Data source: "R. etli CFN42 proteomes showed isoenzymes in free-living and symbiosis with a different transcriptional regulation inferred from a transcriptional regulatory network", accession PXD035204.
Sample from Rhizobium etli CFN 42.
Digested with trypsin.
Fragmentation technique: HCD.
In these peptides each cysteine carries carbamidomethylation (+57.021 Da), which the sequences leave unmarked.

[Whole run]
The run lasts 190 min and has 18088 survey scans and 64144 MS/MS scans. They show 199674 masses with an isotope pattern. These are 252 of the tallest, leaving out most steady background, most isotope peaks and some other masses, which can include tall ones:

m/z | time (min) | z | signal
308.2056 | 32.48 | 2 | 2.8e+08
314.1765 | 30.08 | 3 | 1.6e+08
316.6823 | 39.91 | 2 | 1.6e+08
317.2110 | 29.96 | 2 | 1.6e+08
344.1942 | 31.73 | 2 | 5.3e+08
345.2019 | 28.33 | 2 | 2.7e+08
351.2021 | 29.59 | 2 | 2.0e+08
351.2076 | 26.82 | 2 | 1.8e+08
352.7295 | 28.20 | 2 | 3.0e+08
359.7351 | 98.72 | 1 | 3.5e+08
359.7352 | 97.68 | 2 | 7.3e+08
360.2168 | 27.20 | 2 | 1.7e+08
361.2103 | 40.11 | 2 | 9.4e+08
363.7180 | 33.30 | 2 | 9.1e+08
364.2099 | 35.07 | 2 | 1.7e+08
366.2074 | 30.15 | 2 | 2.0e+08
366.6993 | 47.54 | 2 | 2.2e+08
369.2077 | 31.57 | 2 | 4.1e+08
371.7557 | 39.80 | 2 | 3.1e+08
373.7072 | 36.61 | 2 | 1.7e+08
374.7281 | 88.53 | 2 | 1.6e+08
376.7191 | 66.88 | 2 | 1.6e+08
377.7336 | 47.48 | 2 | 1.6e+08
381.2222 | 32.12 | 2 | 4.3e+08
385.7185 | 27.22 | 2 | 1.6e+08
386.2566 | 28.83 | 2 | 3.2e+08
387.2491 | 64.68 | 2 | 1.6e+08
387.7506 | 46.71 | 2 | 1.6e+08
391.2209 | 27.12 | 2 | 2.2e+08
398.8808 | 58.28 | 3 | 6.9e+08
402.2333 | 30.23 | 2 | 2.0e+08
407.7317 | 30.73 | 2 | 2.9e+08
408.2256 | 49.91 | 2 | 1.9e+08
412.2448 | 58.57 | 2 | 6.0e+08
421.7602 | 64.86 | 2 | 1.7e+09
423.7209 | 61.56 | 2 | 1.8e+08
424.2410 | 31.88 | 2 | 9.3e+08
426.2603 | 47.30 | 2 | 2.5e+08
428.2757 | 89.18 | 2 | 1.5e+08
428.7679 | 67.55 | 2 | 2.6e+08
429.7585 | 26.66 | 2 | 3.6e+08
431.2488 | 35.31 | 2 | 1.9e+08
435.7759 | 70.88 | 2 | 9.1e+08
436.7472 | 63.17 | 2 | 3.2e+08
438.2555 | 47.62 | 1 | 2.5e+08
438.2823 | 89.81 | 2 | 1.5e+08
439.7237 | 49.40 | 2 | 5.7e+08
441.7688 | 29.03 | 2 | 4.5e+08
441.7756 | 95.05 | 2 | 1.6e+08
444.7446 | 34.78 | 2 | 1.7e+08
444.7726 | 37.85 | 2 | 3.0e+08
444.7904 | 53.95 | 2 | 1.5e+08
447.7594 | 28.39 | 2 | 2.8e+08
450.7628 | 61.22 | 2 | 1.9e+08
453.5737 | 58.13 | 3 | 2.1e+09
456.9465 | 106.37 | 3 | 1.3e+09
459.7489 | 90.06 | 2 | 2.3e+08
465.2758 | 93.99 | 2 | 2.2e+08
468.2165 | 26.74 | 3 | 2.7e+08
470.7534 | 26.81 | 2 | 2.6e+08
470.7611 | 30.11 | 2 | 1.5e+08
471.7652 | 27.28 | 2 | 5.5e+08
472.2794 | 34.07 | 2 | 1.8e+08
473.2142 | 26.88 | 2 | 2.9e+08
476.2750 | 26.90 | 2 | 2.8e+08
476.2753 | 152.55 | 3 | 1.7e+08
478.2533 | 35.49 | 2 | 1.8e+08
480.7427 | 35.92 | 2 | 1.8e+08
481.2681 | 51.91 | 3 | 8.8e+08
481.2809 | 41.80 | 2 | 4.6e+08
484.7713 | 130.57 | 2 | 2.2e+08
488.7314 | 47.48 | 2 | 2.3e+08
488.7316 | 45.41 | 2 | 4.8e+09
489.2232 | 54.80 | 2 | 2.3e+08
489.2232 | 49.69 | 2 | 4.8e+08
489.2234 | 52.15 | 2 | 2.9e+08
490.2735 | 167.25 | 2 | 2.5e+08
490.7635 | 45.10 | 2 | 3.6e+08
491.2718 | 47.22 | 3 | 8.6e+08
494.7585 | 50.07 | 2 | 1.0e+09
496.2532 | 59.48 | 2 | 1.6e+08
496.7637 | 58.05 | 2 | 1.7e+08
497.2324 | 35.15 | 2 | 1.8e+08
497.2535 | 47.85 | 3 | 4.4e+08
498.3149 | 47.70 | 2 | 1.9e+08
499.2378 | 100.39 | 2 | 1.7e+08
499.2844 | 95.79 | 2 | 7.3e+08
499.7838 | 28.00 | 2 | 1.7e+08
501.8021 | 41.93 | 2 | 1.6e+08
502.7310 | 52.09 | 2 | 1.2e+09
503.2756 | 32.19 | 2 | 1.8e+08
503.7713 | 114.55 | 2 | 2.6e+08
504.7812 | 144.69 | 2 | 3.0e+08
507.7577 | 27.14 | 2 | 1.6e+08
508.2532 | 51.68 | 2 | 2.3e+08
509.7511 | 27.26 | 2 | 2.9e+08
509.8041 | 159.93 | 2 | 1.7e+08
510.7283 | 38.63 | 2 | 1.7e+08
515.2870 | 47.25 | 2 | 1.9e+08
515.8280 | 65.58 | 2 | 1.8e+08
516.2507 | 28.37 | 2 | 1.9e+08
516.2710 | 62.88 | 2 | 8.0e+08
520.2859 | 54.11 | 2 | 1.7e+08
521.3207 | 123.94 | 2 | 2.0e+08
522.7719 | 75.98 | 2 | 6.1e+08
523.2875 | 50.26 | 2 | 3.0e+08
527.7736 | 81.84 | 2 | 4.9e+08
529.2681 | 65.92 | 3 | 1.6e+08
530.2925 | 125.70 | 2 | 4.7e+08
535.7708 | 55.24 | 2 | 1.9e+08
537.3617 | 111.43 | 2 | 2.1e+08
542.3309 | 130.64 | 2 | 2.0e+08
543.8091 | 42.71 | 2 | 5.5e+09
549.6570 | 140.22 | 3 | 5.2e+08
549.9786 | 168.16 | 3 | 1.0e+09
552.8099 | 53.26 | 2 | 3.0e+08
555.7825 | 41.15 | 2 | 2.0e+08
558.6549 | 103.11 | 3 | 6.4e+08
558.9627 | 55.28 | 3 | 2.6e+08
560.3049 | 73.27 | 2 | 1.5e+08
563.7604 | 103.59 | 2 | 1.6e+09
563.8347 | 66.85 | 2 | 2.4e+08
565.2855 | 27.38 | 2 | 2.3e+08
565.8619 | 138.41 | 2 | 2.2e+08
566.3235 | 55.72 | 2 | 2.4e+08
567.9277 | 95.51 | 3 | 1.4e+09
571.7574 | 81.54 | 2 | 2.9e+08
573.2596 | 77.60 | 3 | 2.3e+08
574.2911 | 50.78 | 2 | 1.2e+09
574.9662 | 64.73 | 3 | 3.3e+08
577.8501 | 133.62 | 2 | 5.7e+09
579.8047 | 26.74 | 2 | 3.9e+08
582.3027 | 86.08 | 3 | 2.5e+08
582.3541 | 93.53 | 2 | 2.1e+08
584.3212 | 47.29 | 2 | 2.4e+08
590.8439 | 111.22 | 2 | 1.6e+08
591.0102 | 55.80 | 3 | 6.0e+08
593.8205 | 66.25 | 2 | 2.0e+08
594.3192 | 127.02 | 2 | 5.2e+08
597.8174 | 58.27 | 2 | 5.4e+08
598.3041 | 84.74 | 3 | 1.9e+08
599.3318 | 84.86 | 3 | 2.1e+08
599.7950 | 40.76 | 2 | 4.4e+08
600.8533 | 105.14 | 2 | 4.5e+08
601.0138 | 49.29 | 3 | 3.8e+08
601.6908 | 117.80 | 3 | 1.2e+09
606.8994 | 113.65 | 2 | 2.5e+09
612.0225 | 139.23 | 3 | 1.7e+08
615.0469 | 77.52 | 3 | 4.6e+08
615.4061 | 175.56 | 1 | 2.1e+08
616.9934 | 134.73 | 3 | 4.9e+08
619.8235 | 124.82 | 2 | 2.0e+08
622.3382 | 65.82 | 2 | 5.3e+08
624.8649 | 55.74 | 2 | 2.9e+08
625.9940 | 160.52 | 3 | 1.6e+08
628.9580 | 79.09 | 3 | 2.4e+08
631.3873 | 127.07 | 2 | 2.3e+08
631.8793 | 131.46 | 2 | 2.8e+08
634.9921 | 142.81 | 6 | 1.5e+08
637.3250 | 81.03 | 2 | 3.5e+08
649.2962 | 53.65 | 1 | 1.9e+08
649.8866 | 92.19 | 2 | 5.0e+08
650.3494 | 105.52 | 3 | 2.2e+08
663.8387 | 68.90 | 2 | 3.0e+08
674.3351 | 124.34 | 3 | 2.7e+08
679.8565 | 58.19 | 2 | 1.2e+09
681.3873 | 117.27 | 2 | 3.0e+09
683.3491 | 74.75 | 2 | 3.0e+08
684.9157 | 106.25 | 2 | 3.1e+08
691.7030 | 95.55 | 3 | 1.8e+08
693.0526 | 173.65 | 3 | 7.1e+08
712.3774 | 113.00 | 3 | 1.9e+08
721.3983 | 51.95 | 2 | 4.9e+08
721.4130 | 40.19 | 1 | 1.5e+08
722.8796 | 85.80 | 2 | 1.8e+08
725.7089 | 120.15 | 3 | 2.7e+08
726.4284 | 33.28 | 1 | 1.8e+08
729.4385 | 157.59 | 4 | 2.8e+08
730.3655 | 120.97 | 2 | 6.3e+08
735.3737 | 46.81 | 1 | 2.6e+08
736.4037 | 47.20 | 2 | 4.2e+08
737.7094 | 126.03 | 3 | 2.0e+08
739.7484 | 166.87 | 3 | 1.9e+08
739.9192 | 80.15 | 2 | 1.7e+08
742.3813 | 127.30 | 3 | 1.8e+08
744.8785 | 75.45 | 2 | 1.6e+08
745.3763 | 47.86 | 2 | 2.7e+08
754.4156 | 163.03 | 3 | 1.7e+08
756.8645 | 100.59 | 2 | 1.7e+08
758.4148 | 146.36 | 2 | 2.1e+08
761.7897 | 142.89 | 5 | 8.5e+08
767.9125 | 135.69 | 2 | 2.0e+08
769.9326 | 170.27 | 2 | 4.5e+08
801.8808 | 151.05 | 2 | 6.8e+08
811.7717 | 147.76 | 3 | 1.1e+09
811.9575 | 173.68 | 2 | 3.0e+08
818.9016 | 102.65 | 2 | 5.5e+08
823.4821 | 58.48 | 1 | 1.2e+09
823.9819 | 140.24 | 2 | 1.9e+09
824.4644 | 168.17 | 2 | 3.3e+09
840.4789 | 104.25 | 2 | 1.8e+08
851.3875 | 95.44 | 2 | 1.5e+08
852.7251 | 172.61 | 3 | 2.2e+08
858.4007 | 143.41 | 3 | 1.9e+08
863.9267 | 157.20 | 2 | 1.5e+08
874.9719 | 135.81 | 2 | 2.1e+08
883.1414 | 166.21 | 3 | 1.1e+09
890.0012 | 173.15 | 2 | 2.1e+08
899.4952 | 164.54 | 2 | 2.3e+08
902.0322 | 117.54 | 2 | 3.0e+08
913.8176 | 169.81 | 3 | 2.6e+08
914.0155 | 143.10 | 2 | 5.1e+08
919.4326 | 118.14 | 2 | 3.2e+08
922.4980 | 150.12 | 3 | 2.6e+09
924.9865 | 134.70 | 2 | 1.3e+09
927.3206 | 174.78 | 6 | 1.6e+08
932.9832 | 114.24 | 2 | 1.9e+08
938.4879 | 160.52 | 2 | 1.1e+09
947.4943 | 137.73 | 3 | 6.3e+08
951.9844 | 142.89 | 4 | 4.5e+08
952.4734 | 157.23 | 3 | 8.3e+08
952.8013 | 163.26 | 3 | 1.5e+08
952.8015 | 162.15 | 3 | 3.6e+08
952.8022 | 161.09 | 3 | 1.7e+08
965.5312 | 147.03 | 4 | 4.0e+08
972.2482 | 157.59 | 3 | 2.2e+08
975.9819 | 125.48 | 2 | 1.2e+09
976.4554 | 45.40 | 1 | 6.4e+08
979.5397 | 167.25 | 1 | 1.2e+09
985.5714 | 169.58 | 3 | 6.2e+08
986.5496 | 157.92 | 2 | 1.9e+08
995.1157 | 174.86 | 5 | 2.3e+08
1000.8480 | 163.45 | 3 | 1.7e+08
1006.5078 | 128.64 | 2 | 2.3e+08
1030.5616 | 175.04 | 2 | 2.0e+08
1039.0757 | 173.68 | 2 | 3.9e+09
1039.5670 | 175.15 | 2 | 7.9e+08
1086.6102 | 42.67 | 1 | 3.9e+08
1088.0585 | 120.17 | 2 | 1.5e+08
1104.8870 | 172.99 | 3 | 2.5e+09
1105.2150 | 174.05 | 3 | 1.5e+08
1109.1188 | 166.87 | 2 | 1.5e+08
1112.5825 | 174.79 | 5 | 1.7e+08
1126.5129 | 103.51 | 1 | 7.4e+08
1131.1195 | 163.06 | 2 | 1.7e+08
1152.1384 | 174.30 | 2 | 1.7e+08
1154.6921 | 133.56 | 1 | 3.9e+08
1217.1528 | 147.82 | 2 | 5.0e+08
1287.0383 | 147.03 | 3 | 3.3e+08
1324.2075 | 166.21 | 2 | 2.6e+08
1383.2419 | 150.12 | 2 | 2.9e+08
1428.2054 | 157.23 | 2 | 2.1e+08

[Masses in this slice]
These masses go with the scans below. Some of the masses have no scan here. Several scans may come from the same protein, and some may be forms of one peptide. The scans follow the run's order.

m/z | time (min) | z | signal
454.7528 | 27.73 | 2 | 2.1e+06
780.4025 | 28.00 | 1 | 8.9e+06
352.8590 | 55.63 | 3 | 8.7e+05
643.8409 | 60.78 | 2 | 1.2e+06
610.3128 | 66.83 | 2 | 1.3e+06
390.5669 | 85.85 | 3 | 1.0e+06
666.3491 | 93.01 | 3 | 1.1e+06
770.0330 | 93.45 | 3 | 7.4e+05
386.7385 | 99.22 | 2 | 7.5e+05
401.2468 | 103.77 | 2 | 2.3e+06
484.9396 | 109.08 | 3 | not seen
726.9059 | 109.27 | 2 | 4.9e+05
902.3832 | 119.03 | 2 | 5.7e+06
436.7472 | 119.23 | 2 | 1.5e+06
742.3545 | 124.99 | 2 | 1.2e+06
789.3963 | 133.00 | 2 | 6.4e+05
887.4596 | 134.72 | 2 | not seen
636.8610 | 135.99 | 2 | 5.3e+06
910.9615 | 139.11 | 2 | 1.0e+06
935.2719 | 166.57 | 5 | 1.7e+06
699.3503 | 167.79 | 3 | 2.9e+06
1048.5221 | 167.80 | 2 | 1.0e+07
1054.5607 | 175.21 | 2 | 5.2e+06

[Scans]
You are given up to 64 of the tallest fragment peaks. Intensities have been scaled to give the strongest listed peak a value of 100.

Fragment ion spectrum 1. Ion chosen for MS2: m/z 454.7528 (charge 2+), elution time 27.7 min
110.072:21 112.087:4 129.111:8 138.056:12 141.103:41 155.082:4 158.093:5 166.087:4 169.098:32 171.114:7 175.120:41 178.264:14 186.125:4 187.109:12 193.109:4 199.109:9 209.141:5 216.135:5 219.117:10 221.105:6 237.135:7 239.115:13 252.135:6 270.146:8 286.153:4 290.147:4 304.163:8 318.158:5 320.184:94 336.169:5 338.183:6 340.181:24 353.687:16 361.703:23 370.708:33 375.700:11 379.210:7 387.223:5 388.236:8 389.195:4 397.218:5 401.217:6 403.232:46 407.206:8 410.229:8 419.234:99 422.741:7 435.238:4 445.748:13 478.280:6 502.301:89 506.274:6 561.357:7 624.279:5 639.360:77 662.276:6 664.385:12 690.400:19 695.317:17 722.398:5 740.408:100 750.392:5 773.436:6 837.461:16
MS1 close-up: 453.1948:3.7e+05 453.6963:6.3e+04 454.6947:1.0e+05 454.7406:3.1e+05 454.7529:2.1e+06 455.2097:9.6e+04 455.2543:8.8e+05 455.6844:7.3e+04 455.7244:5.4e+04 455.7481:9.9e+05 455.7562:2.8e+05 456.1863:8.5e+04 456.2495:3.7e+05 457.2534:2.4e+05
Fragment matches:
mz,ion
110.072,imm(H)
112.087,imm(R-NH3)
141.103,a2
158.093,y1-NH3
169.098,b2
171.114,internal-PT-CO
175.120,y1
199.109,internal-PT
209.141,internal-HV-CO
221.105,internal-TH-H2O
237.135,internal-HV
239.115,internal-TH
252.135,b3-H2O
270.146,b3
286.153,y2-H2O
304.163,y2
318.158,internal-PTH-H2O
320.184,y5^2
336.169,internal-PTH
338.183,internal-THV
361.703,y6-H2O^2
370.708,y6^2
379.210,a4
389.195,b4-H2O
403.232,y3
407.206,b4
410.229,y7-H2O^2
419.234,y7^2
435.238,internal-PTHV
445.748,p-H2O^2
478.280,a5
502.301,y4
506.274,b5
639.360,y5
722.398,y6-H2O
740.408,y6
837.461,y7
Peptide: APTHVVER 99%

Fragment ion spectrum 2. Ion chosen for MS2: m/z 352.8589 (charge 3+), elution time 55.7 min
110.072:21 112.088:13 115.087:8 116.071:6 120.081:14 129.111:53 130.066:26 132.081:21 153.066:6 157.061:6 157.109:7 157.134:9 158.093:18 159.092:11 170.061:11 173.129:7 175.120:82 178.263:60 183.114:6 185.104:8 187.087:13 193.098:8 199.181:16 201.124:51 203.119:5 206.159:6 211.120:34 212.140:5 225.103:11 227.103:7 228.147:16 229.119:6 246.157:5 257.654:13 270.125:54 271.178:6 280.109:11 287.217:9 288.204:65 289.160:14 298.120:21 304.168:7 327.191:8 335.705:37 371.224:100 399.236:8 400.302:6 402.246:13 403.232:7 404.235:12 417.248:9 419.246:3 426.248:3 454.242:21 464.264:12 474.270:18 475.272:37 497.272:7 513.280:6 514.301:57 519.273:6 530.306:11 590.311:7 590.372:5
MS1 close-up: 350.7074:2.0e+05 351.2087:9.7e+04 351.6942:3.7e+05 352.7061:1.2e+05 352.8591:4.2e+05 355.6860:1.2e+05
Fragment matches:
mz,ion
112.088,imm(R-NH3)
157.109,y1-H2O
158.093,y1-NH3
159.092,imm(W)
175.120,y1
257.654,y4^2
271.178,y2-NH3
288.204,y2
298.120,b2-H2O
327.191,y5-NH3^2
335.705,y5^2
371.224,y6^2
399.236,y3-H2O
417.248,y3
454.242,internal-ARPE
464.264,y7^2
497.272,y4-NH3
514.301,y4
Peptide: EWARPEIR 99%

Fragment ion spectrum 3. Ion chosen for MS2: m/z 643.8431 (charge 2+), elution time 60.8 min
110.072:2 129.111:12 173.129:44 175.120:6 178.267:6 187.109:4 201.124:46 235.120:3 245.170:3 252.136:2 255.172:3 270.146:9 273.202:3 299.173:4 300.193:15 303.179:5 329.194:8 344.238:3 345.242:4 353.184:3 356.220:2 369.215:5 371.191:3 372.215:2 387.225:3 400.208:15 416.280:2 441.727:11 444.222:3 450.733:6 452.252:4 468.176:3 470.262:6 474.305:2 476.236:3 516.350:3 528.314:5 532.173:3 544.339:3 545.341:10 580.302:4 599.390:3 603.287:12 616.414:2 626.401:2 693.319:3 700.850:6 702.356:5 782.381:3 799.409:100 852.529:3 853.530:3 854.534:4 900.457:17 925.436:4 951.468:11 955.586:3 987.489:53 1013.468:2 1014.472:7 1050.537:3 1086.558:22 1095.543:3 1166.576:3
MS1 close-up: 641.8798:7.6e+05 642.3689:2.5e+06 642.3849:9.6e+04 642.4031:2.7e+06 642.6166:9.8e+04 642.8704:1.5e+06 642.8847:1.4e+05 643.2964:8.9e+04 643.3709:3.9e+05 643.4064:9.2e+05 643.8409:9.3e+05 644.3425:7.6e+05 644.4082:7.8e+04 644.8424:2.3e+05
Fragment matches:
mz,ion
173.129,a2
175.120,y1
187.109,internal-VS
201.124,b2
300.193,b3
303.179,y2
369.215,b4-H2O
387.225,b4
400.208,y7^2
441.727,y8-H2O^2
450.733,y8^2
470.262,b5-H2O
603.287,y5
702.356,y6
782.381,y7-NH3
799.409,y7
900.457,y8
987.489,y9
1086.558,y10
1095.543,b11-NH3
Peptide: SIVSTPVGNEQR 99%

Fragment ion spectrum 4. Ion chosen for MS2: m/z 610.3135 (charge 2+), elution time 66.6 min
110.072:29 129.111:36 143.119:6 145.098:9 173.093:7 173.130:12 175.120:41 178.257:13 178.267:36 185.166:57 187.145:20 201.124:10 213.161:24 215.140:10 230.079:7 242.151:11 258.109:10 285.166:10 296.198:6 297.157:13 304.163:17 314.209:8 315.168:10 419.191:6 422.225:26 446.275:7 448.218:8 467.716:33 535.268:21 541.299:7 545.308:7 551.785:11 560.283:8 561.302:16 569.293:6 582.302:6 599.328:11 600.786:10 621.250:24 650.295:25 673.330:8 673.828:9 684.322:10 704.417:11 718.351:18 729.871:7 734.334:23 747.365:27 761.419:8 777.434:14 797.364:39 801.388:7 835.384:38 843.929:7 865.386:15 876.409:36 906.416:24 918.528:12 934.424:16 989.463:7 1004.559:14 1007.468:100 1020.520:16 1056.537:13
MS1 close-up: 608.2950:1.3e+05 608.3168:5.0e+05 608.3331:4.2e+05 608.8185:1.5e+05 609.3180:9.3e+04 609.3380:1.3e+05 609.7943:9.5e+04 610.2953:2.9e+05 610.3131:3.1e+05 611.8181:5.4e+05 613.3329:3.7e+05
Fragment matches:
mz,ion
175.120,y1
185.166,a2
213.161,b2
296.198,b3-H2O
304.163,y2
314.209,b3
419.191,y3
621.250,y5
734.334,y6
835.384,y7
906.416,y8
989.463,y9-H2O
1007.468,y9
Peptide: VITATLSDDER 99%

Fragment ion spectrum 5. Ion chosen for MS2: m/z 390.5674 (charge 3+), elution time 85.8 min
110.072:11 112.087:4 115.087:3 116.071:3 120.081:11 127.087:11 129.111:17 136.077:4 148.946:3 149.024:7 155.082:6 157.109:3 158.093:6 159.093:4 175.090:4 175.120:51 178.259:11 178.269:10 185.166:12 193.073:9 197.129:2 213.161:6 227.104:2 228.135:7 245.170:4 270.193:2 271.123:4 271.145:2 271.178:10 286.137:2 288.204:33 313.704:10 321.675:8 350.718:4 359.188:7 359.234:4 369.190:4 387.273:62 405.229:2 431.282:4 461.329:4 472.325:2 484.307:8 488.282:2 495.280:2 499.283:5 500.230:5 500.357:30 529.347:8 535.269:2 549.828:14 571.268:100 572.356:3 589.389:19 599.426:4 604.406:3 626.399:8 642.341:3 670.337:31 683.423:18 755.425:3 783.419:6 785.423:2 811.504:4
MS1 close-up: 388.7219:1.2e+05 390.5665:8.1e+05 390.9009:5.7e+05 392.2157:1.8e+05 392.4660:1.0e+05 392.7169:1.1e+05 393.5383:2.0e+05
Fragment matches:
mz,ion
112.087,imm(R-NH3)
157.109,y1-H2O
158.093,y1-NH3
175.090,a2
175.120,y1
185.166,internal-VL-CO
213.161,internal-VL
270.193,y2-H2O
271.178,y2-NH3
286.137,b5^2
288.204,y2
359.188,b3
369.190,internal-RPD
387.273,y3
484.307,y8^2
500.230,internal-MRPD
500.357,y4
549.828,y9^2
571.268,b5
599.426,y5
642.341,a6
670.337,b6
755.425,a7
783.419,b7
811.504,y7
Peptide: AMRPDVLVIR 99%

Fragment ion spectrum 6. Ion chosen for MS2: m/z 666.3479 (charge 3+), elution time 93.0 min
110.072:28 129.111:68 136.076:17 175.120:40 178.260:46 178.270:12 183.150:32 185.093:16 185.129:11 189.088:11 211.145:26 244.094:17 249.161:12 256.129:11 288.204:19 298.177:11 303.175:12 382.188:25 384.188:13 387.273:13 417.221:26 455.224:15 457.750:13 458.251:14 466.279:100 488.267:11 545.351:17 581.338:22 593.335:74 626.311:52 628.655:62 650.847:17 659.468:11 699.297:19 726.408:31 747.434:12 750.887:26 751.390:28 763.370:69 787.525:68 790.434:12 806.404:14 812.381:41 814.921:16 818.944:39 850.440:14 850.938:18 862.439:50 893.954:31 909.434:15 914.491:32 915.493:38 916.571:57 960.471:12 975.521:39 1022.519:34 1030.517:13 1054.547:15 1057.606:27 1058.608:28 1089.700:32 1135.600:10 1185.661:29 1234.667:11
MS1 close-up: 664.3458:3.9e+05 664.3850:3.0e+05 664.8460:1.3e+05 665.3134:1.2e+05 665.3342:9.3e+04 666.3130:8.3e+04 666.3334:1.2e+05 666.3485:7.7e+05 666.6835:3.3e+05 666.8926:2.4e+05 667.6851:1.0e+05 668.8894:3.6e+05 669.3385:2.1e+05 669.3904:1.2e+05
Fragment matches:
mz,ion
110.072,imm(H)
175.120,y1
183.150,a2
185.093,internal-PS
211.145,b2
256.129,internal-PSA
298.177,b3
382.188,y6^2
384.188,internal-PSAQ
455.224,internal-PSAQA
466.279,y4
488.267,y8^2
593.335,y10^2
626.311,y5
628.655,y17^3
650.847,y11^2
750.887,y13^2
751.390,y13^2+i
763.370,y6
806.404,b15-NH3^2
812.381,b8
850.440,y15^2
850.938,y15^2+i
862.439,y7
893.954,y16^2
909.434,b9
975.521,y8
1022.519,b10
1135.600,b11
1185.661,y10
1234.667,b12
Peptide: LPSAQAEDPIIVHCPPPR 98%

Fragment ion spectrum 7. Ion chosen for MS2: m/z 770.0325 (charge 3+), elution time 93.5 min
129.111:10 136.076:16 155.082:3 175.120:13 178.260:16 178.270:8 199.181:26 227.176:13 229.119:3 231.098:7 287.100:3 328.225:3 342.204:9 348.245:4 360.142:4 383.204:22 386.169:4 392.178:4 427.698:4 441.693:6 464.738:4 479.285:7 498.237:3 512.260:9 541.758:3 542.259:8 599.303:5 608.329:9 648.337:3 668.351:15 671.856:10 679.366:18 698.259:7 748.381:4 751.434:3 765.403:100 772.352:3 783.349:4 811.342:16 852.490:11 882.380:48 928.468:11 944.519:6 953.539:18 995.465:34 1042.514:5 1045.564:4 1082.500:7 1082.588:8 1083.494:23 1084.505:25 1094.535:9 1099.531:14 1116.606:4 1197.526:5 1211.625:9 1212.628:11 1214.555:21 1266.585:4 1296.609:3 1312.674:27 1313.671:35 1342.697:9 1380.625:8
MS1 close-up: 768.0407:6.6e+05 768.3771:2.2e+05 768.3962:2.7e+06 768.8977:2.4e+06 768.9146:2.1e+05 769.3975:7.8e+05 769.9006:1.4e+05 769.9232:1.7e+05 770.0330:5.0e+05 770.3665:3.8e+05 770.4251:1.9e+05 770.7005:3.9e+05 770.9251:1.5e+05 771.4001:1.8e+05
Fragment matches:
mz,ion
136.076,imm(Y)
155.082,internal-PG
175.120,y1
229.119,internal-VE
287.100,internal-DGN
383.204,y7^2
386.169,internal-VDGN
441.693,b9^2
464.738,y8^2
498.237,b10^2
512.260,y4
541.758,y10-NH3^2
668.351,y6
698.259,b7
748.381,y7-NH3
765.403,y7
772.352,b15^2
783.349,a8
811.342,b8
882.380,b9
928.468,y8
995.465,b10
1042.514,y9
1082.500,y10-NH3
1094.535,b11
1099.531,y10
1197.526,y11-NH3
1214.555,y11
1266.585,b13
1296.609,y12-NH3
1380.625,b14
Peptide: AMGHGDEIAIVDGNYPGVEHAR 99%

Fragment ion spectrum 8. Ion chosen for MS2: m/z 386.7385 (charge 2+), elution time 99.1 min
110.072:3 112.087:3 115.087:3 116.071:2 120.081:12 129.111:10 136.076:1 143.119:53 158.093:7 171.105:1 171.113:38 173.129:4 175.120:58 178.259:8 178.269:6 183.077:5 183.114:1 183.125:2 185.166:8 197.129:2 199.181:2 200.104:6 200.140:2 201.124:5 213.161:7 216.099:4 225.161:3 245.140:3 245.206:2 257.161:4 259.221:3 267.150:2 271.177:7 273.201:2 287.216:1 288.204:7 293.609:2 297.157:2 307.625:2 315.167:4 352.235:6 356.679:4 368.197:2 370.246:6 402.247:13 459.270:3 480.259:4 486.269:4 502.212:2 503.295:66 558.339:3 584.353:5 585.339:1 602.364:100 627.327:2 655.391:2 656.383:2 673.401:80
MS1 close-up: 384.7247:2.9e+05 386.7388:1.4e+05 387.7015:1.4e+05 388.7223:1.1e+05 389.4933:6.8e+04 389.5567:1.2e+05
Fragment matches:
mz,ion
112.087,imm(R-NH3)
143.119,a2
158.093,y1-NH3
171.113,b2
173.129,internal-IS-CO
175.120,y1
183.114,internal-IS-H2O
201.124,internal-IS
245.140,y4^2
297.157,internal-SIN-H2O
315.167,internal-SIN
402.247,y3
584.353,y5-H2O
585.339,y5-NH3
602.364,y5
Peptide: GLISINR 25% / GIGSALVR 20%
Another sequence also explains some of the peaks.

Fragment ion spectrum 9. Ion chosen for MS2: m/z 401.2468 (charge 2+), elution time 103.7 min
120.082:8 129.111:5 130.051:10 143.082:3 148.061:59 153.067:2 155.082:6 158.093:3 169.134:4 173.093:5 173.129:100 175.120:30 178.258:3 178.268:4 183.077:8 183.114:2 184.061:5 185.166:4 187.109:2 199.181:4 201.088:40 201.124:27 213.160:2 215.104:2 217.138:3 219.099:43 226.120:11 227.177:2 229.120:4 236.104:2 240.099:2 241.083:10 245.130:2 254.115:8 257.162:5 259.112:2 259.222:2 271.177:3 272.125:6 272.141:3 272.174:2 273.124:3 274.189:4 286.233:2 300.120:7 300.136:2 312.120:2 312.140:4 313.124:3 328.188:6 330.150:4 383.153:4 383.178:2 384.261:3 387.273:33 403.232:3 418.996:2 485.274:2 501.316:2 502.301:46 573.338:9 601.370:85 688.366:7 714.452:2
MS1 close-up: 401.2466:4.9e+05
Fragment matches:
mz,ion
158.093,y1-NH3
173.129,a2
175.120,y1
183.114,b2-H2O
185.166,internal-LV-CO
187.109,internal-VD-CO
201.124,b2
213.160,internal-LV
215.104,internal-VD
229.120,internal-DL
257.162,y2-NH3
274.189,y2
328.188,internal-LVD
387.273,y3
485.274,y4-NH3
502.301,y4
601.370,y5
714.452,y6
Peptide: SLVDLVR 99%

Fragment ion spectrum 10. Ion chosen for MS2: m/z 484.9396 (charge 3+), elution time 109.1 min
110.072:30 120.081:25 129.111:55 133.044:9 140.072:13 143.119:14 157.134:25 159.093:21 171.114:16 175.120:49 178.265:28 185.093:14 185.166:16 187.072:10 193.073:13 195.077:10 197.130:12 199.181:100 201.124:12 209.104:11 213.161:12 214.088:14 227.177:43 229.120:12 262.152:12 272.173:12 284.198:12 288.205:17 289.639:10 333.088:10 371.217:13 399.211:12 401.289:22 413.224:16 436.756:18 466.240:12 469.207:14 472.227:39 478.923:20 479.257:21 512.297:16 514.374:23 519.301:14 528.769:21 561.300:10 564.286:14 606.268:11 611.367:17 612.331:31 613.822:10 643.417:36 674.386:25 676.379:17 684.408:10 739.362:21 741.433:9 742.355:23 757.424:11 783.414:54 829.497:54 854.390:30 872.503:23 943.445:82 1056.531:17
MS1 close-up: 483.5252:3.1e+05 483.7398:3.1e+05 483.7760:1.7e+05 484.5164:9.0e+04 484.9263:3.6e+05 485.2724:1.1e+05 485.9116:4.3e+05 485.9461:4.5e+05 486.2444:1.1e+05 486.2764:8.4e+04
Fragment matches:
mz,ion
110.072,imm(H)
133.044,imm(C(cam))
175.120,y1
199.181,a2
227.177,b2
262.152,y2
284.198,internal-IVA
333.088,internal-CGD
399.211,y3
472.227,y8^2
512.297,y4
528.769,y9^2
564.286,y10^2
611.367,y5
613.822,y11^2
783.414,y7
943.445,y8
1056.531,y9
Peptide: IIVAICGDVLHSR 99%

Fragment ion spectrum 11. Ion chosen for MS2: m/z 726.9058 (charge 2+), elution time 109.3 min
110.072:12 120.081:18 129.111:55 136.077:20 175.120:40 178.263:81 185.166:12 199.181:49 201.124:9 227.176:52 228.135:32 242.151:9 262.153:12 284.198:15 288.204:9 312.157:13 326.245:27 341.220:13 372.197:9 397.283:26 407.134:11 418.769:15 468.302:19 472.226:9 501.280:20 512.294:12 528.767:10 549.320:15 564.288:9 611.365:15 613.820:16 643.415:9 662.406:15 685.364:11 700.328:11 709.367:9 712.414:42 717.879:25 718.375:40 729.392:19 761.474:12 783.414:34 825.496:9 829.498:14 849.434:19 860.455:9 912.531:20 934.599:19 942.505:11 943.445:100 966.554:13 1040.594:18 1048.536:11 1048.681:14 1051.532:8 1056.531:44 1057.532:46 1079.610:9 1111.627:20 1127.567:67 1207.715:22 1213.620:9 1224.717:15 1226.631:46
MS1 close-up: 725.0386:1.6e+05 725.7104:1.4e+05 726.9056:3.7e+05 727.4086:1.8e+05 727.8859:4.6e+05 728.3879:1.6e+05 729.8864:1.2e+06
The same neutral mass as scan 10, in a different charge state and at about the same time. Recurring here: that scan's y5, y7, y8, y8^2, y9, y9^2, y10^2 and y11^2.
Fragment matches:
mz,ion
110.072,imm(H)
175.120,y1
199.181,a2
227.176,b2
262.153,y2
284.198,internal-IVA
326.245,b3
397.283,b4
472.226,y8^2
512.294,y4
528.767,y9^2
564.288,y10^2
611.365,y5
613.820,y11^2
709.367,y6-NH3
783.414,y7
943.445,y8
1056.531,y9
1127.567,y10
1226.631,y11
Peptide: IIVAICGDVLHSR 99%
Likely also present: AGIGVDNVDIPAASR, charge 2, m/z 727.89; its peaks: b3 242.151, y5 501.280, y7 729.392, y9 942.505, y10 1057.532, y12 1213.620

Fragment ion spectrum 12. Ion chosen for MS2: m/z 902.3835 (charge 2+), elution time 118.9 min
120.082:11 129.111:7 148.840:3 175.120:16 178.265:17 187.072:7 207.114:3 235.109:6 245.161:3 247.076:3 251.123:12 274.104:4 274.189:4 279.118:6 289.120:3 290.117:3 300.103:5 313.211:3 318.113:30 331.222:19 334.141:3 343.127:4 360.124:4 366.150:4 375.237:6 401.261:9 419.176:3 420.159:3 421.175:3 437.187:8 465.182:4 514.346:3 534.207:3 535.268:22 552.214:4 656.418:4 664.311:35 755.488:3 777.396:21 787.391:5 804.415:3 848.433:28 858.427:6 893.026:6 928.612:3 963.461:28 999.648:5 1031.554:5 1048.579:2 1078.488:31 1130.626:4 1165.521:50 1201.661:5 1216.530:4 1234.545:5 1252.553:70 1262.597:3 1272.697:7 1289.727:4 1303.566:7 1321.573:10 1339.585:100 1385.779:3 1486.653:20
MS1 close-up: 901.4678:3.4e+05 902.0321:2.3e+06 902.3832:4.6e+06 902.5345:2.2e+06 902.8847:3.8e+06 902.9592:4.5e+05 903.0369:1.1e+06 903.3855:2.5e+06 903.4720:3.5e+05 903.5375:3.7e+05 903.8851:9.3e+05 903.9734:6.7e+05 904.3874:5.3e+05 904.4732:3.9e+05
Fragment matches:
mz,ion
120.082,imm(F)
175.120,y1
187.072,b2
207.114,internal-FS-CO
235.109,internal-FS
247.076,internal-DM
251.123,internal-MF-CO
274.189,y2
279.118,internal-MF
290.117,a3
300.103,b3-H2O
318.113,b3
366.150,internal-MFS
375.237,y3
437.187,a4
465.182,b4
534.207,b5-H2O
535.268,y4
552.214,b5
664.311,y5
777.396,y6
848.433,y7
963.461,y8
1078.488,y9
1165.521,y10
1234.545,y11-H2O
1252.553,y11
1321.573,y12-H2O
1339.585,y12
1486.653,y13
Peptide: ADMFSSSDDAIECTVR 99%

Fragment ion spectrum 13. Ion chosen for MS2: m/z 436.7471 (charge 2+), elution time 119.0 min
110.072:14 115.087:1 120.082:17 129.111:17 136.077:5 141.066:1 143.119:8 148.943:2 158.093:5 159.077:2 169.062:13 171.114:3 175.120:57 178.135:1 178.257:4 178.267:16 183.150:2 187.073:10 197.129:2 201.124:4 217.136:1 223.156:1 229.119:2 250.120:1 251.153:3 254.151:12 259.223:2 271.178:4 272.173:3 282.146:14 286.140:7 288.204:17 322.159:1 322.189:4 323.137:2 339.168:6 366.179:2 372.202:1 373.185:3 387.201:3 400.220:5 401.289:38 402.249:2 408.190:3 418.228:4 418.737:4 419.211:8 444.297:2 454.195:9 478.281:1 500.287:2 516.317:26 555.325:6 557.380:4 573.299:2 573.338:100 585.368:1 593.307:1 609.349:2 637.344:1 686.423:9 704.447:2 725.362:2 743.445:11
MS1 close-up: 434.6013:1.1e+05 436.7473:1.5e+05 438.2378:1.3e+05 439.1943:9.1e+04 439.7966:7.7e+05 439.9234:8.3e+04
Fragment matches:
mz,ion
143.119,internal-GL-CO
158.093,y1-NH3
159.077,a2
169.062,b2-H2O
171.114,internal-GL
175.120,y1
187.073,b2
201.124,internal-DL-CO
229.119,internal-DL
271.178,y2-NH3
282.146,b3-H2O
286.140,internal-LGD
288.204,y2
339.168,b4-H2O
401.289,y3
454.195,b5-H2O
516.317,y4
555.325,y5-H2O
573.338,y5
686.423,y6
743.445,y7
Peptide: EGLGDLLR 99%

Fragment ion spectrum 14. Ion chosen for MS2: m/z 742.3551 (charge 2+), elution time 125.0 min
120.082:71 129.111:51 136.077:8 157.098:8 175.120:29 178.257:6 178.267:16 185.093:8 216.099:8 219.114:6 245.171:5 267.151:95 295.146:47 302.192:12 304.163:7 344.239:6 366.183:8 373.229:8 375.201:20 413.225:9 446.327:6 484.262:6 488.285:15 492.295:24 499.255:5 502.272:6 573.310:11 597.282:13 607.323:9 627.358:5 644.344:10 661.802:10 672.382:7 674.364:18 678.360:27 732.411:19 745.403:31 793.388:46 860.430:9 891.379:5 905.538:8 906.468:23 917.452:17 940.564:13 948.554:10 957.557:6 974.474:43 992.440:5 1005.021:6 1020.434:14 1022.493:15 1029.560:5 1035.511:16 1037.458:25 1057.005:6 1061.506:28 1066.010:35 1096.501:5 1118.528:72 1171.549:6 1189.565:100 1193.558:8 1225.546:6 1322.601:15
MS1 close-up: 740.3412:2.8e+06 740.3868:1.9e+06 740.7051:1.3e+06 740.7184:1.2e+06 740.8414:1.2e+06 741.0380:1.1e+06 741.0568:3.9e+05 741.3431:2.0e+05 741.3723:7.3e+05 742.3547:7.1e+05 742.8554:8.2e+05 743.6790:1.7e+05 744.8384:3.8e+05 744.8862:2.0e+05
Fragment matches:
mz,ion
120.082,imm(F)
175.120,y1
216.099,internal-AGS
219.114,internal-FA
267.151,a2
295.146,b2
304.163,y2
366.183,b3
375.201,y3
488.285,y4
674.364,y5
745.403,y6
860.430,y7
917.452,y8
974.474,y9
1061.506,y10
1118.528,y11
1171.549,y12-H2O
1189.565,y12
Peptide: FFAGSGGDAWIAER 99%

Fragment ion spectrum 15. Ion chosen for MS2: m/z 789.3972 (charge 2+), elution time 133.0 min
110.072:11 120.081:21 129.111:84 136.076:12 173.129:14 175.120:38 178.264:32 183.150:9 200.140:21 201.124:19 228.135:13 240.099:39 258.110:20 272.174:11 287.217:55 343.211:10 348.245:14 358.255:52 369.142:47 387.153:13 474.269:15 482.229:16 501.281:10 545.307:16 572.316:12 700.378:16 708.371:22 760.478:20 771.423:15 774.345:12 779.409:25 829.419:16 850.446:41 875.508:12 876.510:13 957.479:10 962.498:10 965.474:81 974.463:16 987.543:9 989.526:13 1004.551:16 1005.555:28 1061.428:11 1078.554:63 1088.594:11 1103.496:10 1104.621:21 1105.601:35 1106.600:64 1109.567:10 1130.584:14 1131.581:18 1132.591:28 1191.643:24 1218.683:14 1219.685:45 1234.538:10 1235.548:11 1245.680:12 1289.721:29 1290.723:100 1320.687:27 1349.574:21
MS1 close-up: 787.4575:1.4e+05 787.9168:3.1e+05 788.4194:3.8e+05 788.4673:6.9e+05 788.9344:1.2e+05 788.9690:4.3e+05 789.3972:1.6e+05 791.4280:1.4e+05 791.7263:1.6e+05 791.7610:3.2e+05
Fragment matches:
mz,ion
136.076,imm(Y)
175.120,y1
240.099,b2-H2O
258.110,b2
369.142,b3-H2O
387.153,b3
474.269,y4
482.229,b4-H2O
545.307,y5
708.371,y6
779.409,y7
850.446,y8
965.474,y9
1078.554,y10
1191.643,y11
1320.687,y12
Peptide: EQELLDAAYAGIER 99%

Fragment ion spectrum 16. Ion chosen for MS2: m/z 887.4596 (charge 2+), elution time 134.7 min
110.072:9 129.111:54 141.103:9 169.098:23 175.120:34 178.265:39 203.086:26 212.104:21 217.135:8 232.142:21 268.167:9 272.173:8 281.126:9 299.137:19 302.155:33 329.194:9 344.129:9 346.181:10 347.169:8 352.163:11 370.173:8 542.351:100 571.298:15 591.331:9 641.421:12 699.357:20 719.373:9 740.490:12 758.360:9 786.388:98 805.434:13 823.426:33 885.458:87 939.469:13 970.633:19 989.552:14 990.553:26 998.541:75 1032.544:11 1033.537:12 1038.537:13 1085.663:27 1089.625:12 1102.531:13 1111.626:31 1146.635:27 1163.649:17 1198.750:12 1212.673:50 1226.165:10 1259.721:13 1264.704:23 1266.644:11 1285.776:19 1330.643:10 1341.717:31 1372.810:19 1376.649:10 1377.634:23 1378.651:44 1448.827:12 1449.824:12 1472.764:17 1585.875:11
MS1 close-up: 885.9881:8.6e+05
Fragment matches:
mz,ion
175.120,y1
203.086,b2
272.173,y2
302.155,b3
329.194,y3
571.298,y5
699.357,y6
758.360,b7-H2O
786.388,y7
885.458,y8
998.541,y9
1111.626,y10
1212.673,y11
1341.717,y12
1472.764,y13
Peptide: MAVMETLLVSQNQGPR 99%

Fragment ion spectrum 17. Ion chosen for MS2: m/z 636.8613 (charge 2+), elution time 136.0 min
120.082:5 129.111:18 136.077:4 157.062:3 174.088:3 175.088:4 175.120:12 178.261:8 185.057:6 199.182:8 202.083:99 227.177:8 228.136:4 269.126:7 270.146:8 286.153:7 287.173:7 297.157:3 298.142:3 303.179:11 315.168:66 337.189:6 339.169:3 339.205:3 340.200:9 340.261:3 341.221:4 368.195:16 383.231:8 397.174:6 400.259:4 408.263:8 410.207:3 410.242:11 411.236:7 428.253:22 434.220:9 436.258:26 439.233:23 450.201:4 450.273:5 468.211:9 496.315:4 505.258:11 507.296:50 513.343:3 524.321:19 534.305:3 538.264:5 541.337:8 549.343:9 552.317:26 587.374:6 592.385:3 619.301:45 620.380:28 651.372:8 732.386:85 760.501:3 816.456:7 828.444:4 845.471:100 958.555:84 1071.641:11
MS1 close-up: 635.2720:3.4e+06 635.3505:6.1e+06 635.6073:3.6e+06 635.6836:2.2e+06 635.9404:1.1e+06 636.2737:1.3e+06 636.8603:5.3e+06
Fragment matches:
mz,ion
174.088,a2
175.120,y1
185.057,b2-NH3
199.182,internal-IL-CO
202.083,b2
227.177,internal-IL
228.136,internal-NI
286.153,y3-NH3
287.173,a3
297.157,b3-H2O
298.142,b3-NH3
303.179,y3
315.168,b3
340.261,internal-ILL
341.221,internal-NIL
400.259,a4
410.242,b4-H2O
428.253,b4
434.220,y4
505.258,y5
513.343,a5
541.337,b5
619.301,y6
732.386,y7
828.444,y8-NH3
845.471,y8
958.555,y9
1071.641,y10
Peptide: SNILLLNAMGAR 99%

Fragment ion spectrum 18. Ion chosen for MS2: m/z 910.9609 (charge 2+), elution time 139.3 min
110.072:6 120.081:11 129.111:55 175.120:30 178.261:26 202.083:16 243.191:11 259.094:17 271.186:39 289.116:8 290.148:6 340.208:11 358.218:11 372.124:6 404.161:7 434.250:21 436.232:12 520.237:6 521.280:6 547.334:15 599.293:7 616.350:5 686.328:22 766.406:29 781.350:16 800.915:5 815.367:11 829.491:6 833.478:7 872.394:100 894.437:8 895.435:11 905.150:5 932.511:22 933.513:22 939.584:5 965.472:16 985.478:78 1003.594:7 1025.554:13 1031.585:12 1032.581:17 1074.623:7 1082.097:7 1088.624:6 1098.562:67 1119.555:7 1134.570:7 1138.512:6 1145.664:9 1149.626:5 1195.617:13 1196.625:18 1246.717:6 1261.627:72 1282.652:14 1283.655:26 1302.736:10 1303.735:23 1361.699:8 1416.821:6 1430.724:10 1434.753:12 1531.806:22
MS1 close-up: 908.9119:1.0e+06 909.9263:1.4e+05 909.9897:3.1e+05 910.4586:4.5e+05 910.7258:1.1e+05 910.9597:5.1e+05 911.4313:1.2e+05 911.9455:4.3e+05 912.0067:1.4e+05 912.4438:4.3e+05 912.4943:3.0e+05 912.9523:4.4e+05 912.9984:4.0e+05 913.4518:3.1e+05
Fragment matches: none
Peptide: no peptide assigned

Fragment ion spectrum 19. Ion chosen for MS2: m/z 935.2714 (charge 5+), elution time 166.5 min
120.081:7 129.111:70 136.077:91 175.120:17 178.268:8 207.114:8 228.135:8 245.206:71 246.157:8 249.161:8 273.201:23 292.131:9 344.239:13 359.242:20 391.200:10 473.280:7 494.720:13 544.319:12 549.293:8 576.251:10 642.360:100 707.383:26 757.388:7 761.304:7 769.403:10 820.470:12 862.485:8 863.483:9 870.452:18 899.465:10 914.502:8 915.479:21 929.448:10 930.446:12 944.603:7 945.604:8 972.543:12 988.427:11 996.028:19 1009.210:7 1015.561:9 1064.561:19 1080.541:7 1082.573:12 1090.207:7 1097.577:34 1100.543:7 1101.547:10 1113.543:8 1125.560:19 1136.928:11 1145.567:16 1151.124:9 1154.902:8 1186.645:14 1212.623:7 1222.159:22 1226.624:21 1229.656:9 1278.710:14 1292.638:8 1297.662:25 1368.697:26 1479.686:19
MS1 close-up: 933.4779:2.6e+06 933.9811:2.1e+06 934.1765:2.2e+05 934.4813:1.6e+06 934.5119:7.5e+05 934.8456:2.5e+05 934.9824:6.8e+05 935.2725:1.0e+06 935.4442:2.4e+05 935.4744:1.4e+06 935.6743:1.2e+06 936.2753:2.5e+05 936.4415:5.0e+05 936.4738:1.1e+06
Fragment matches: none
Peptide: no peptide assigned

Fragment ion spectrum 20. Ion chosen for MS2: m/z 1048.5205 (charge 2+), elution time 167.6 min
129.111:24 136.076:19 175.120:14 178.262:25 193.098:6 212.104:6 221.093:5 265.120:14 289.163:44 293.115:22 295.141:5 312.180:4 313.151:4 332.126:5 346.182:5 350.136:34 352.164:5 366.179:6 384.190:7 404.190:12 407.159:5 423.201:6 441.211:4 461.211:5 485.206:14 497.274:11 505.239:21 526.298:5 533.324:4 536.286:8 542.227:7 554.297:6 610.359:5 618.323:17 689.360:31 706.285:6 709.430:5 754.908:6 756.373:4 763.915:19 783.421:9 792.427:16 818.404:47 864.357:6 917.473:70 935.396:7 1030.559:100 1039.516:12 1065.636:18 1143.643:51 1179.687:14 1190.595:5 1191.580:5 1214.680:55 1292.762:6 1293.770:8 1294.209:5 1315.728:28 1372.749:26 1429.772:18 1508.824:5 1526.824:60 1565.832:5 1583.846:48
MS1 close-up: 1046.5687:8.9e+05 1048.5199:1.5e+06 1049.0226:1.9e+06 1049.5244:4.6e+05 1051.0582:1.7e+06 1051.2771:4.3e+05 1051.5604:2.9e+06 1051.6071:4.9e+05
Fragment matches:
mz,ion
136.076,imm(Y)
175.120,y1
193.098,internal-GY-CO
212.104,internal-GPG
221.093,internal-GY
265.120,a2
289.163,y2
293.115,b2
313.151,internal-PGGT
332.126,b3-H2O
350.136,b3
384.190,internal-PGGTA
404.190,y3
407.159,internal-EGYG
497.274,internal-PGGTAI
505.239,y4
618.323,y5
689.360,y6
706.285,b7-H2O
754.908,y15-H2O^2
763.915,y15^2
783.421,y16-H2O^2
792.427,y16^2
818.404,y7
864.357,b9-H2O
917.473,y8
935.396,b10-H2O
1030.559,y9
1039.516,p-H2O^2
1143.643,y10
1214.680,y11
1315.728,y12
1372.749,y13
1429.772,y14
1508.824,y15-H2O
1526.824,y15
1565.832,y16-H2O
1583.846,y16
Peptide: YEGYGPGGTAIIVEALTDNR 99%

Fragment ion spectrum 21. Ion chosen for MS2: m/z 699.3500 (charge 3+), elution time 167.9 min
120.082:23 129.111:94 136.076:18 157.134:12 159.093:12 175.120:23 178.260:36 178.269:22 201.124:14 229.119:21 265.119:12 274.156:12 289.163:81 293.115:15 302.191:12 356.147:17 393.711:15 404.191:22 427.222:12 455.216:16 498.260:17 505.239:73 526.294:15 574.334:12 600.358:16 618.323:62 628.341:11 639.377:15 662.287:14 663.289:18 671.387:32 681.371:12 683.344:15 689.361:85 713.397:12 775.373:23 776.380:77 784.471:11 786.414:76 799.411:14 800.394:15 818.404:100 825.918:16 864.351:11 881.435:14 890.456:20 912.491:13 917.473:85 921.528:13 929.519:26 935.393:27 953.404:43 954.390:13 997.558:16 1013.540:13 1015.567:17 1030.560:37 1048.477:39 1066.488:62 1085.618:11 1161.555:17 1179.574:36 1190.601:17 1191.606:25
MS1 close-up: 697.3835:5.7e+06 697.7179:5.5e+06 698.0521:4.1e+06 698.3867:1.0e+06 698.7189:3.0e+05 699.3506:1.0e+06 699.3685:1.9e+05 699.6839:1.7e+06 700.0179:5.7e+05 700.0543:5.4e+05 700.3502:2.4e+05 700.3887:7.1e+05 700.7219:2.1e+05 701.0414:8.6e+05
The same neutral mass as scan 20, at another charge and at about the same time. Recurring here: scan 20's y2, y3, y4, y5, y6, y7, y8 and y9.
Fragment matches:
mz,ion
136.076,imm(Y)
175.120,y1
201.124,internal-VE-CO
229.119,internal-VE
265.119,a2
289.163,y2
293.115,b2
404.191,y3
505.239,y4
618.323,y5
689.361,y6
800.394,y7-H2O
818.404,y7
864.351,b9-H2O
917.473,y8
935.393,b10-H2O
953.404,b10
1013.540,y9-NH3
1030.560,y9
1048.477,b11-H2O
1066.488,b11
1161.555,b12-H2O
1179.574,b12
Peptide: YEGYGPGGTAIIVEALTDNR 99%

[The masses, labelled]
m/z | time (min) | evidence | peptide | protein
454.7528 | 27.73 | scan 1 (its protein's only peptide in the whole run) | APTHVVER | dppBch3 (rests on one peptide)
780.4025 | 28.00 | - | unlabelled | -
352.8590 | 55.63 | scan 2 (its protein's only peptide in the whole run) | EWARPEIR | Probable acetyltransferase protein (Q2K8E6) (rests on one peptide)
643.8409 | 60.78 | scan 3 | SIVSTPVGNEQR | Hypothetical conserved protein (Q2K7Z5)
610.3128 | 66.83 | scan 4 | VITATLSDDER | Hypothetical conserved protein (Q2K7Z5)
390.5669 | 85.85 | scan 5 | AMRPDVLVIR | pyrB
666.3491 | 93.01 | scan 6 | LPSAQAEDPIIVHCPPPR | Hypothetical conserved protein (Q2K7Z5)
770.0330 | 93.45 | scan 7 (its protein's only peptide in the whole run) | AMGHGDEIAIVDGNYPGVEHAR | fucUch1 (rests on one peptide)
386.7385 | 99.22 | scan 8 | GLISINR (only a guess) | -
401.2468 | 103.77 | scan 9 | SLVDLVR | nodW
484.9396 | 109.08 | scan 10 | IIVAICGDVLHSR | pyrB
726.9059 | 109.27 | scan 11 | IIVAICGDVLHSR | pyrB
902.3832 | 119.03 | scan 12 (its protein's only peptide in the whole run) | ADMFSSSDDAIECTVR | Hypothetical conserved protein (Q2K9D1) (rests on one peptide)
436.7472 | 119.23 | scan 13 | EGLGDLLR | nodW
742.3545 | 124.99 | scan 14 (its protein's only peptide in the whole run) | FFAGSGGDAWIAER | Uncharacterized protein (Q8KKY2) (rests on one peptide)
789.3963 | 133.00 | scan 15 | EQELLDAAYAGIER | nodW
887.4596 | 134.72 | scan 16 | MAVMETLLVSQNQGPR | pyrB
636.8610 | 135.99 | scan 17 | SNILLLNAMGAR | pyrB
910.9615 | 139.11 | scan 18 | unlabelled | -
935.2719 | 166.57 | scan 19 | unlabelled | -
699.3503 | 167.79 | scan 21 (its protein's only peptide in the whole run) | YEGYGPGGTAIIVEALTDNR | RHE_CH03475 (or a close relative) (rests on one peptide)
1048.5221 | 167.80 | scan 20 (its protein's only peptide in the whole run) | YEGYGPGGTAIIVEALTDNR | RHE_CH03475 (or a close relative) (rests on one peptide)
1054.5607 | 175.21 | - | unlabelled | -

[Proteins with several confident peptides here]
- Scans 3, 4 and 6: 3 peptides of Hypothetical conserved protein (RHE_CH02261, Q2K7Z5). These scans cover residues 22-39, 718-728 and 993-1004 of its 1132 residues.
- Scans 5, 10, 11, 16 and 17: 4 peptides of Aspartate carbamoyltransferase catalytic subunit (pyrB, Q2K9P5). These scans cover residues 100-109, 158-170, 174-185 and 297-312 of its 318 residues.
- Scans 9, 13 and 15: 3 peptides of Two-component nodulation response regulator protein (nodW, Q2K1E2). These scans cover residues 16-23, 107-120 and 187-193 of its 208 residues.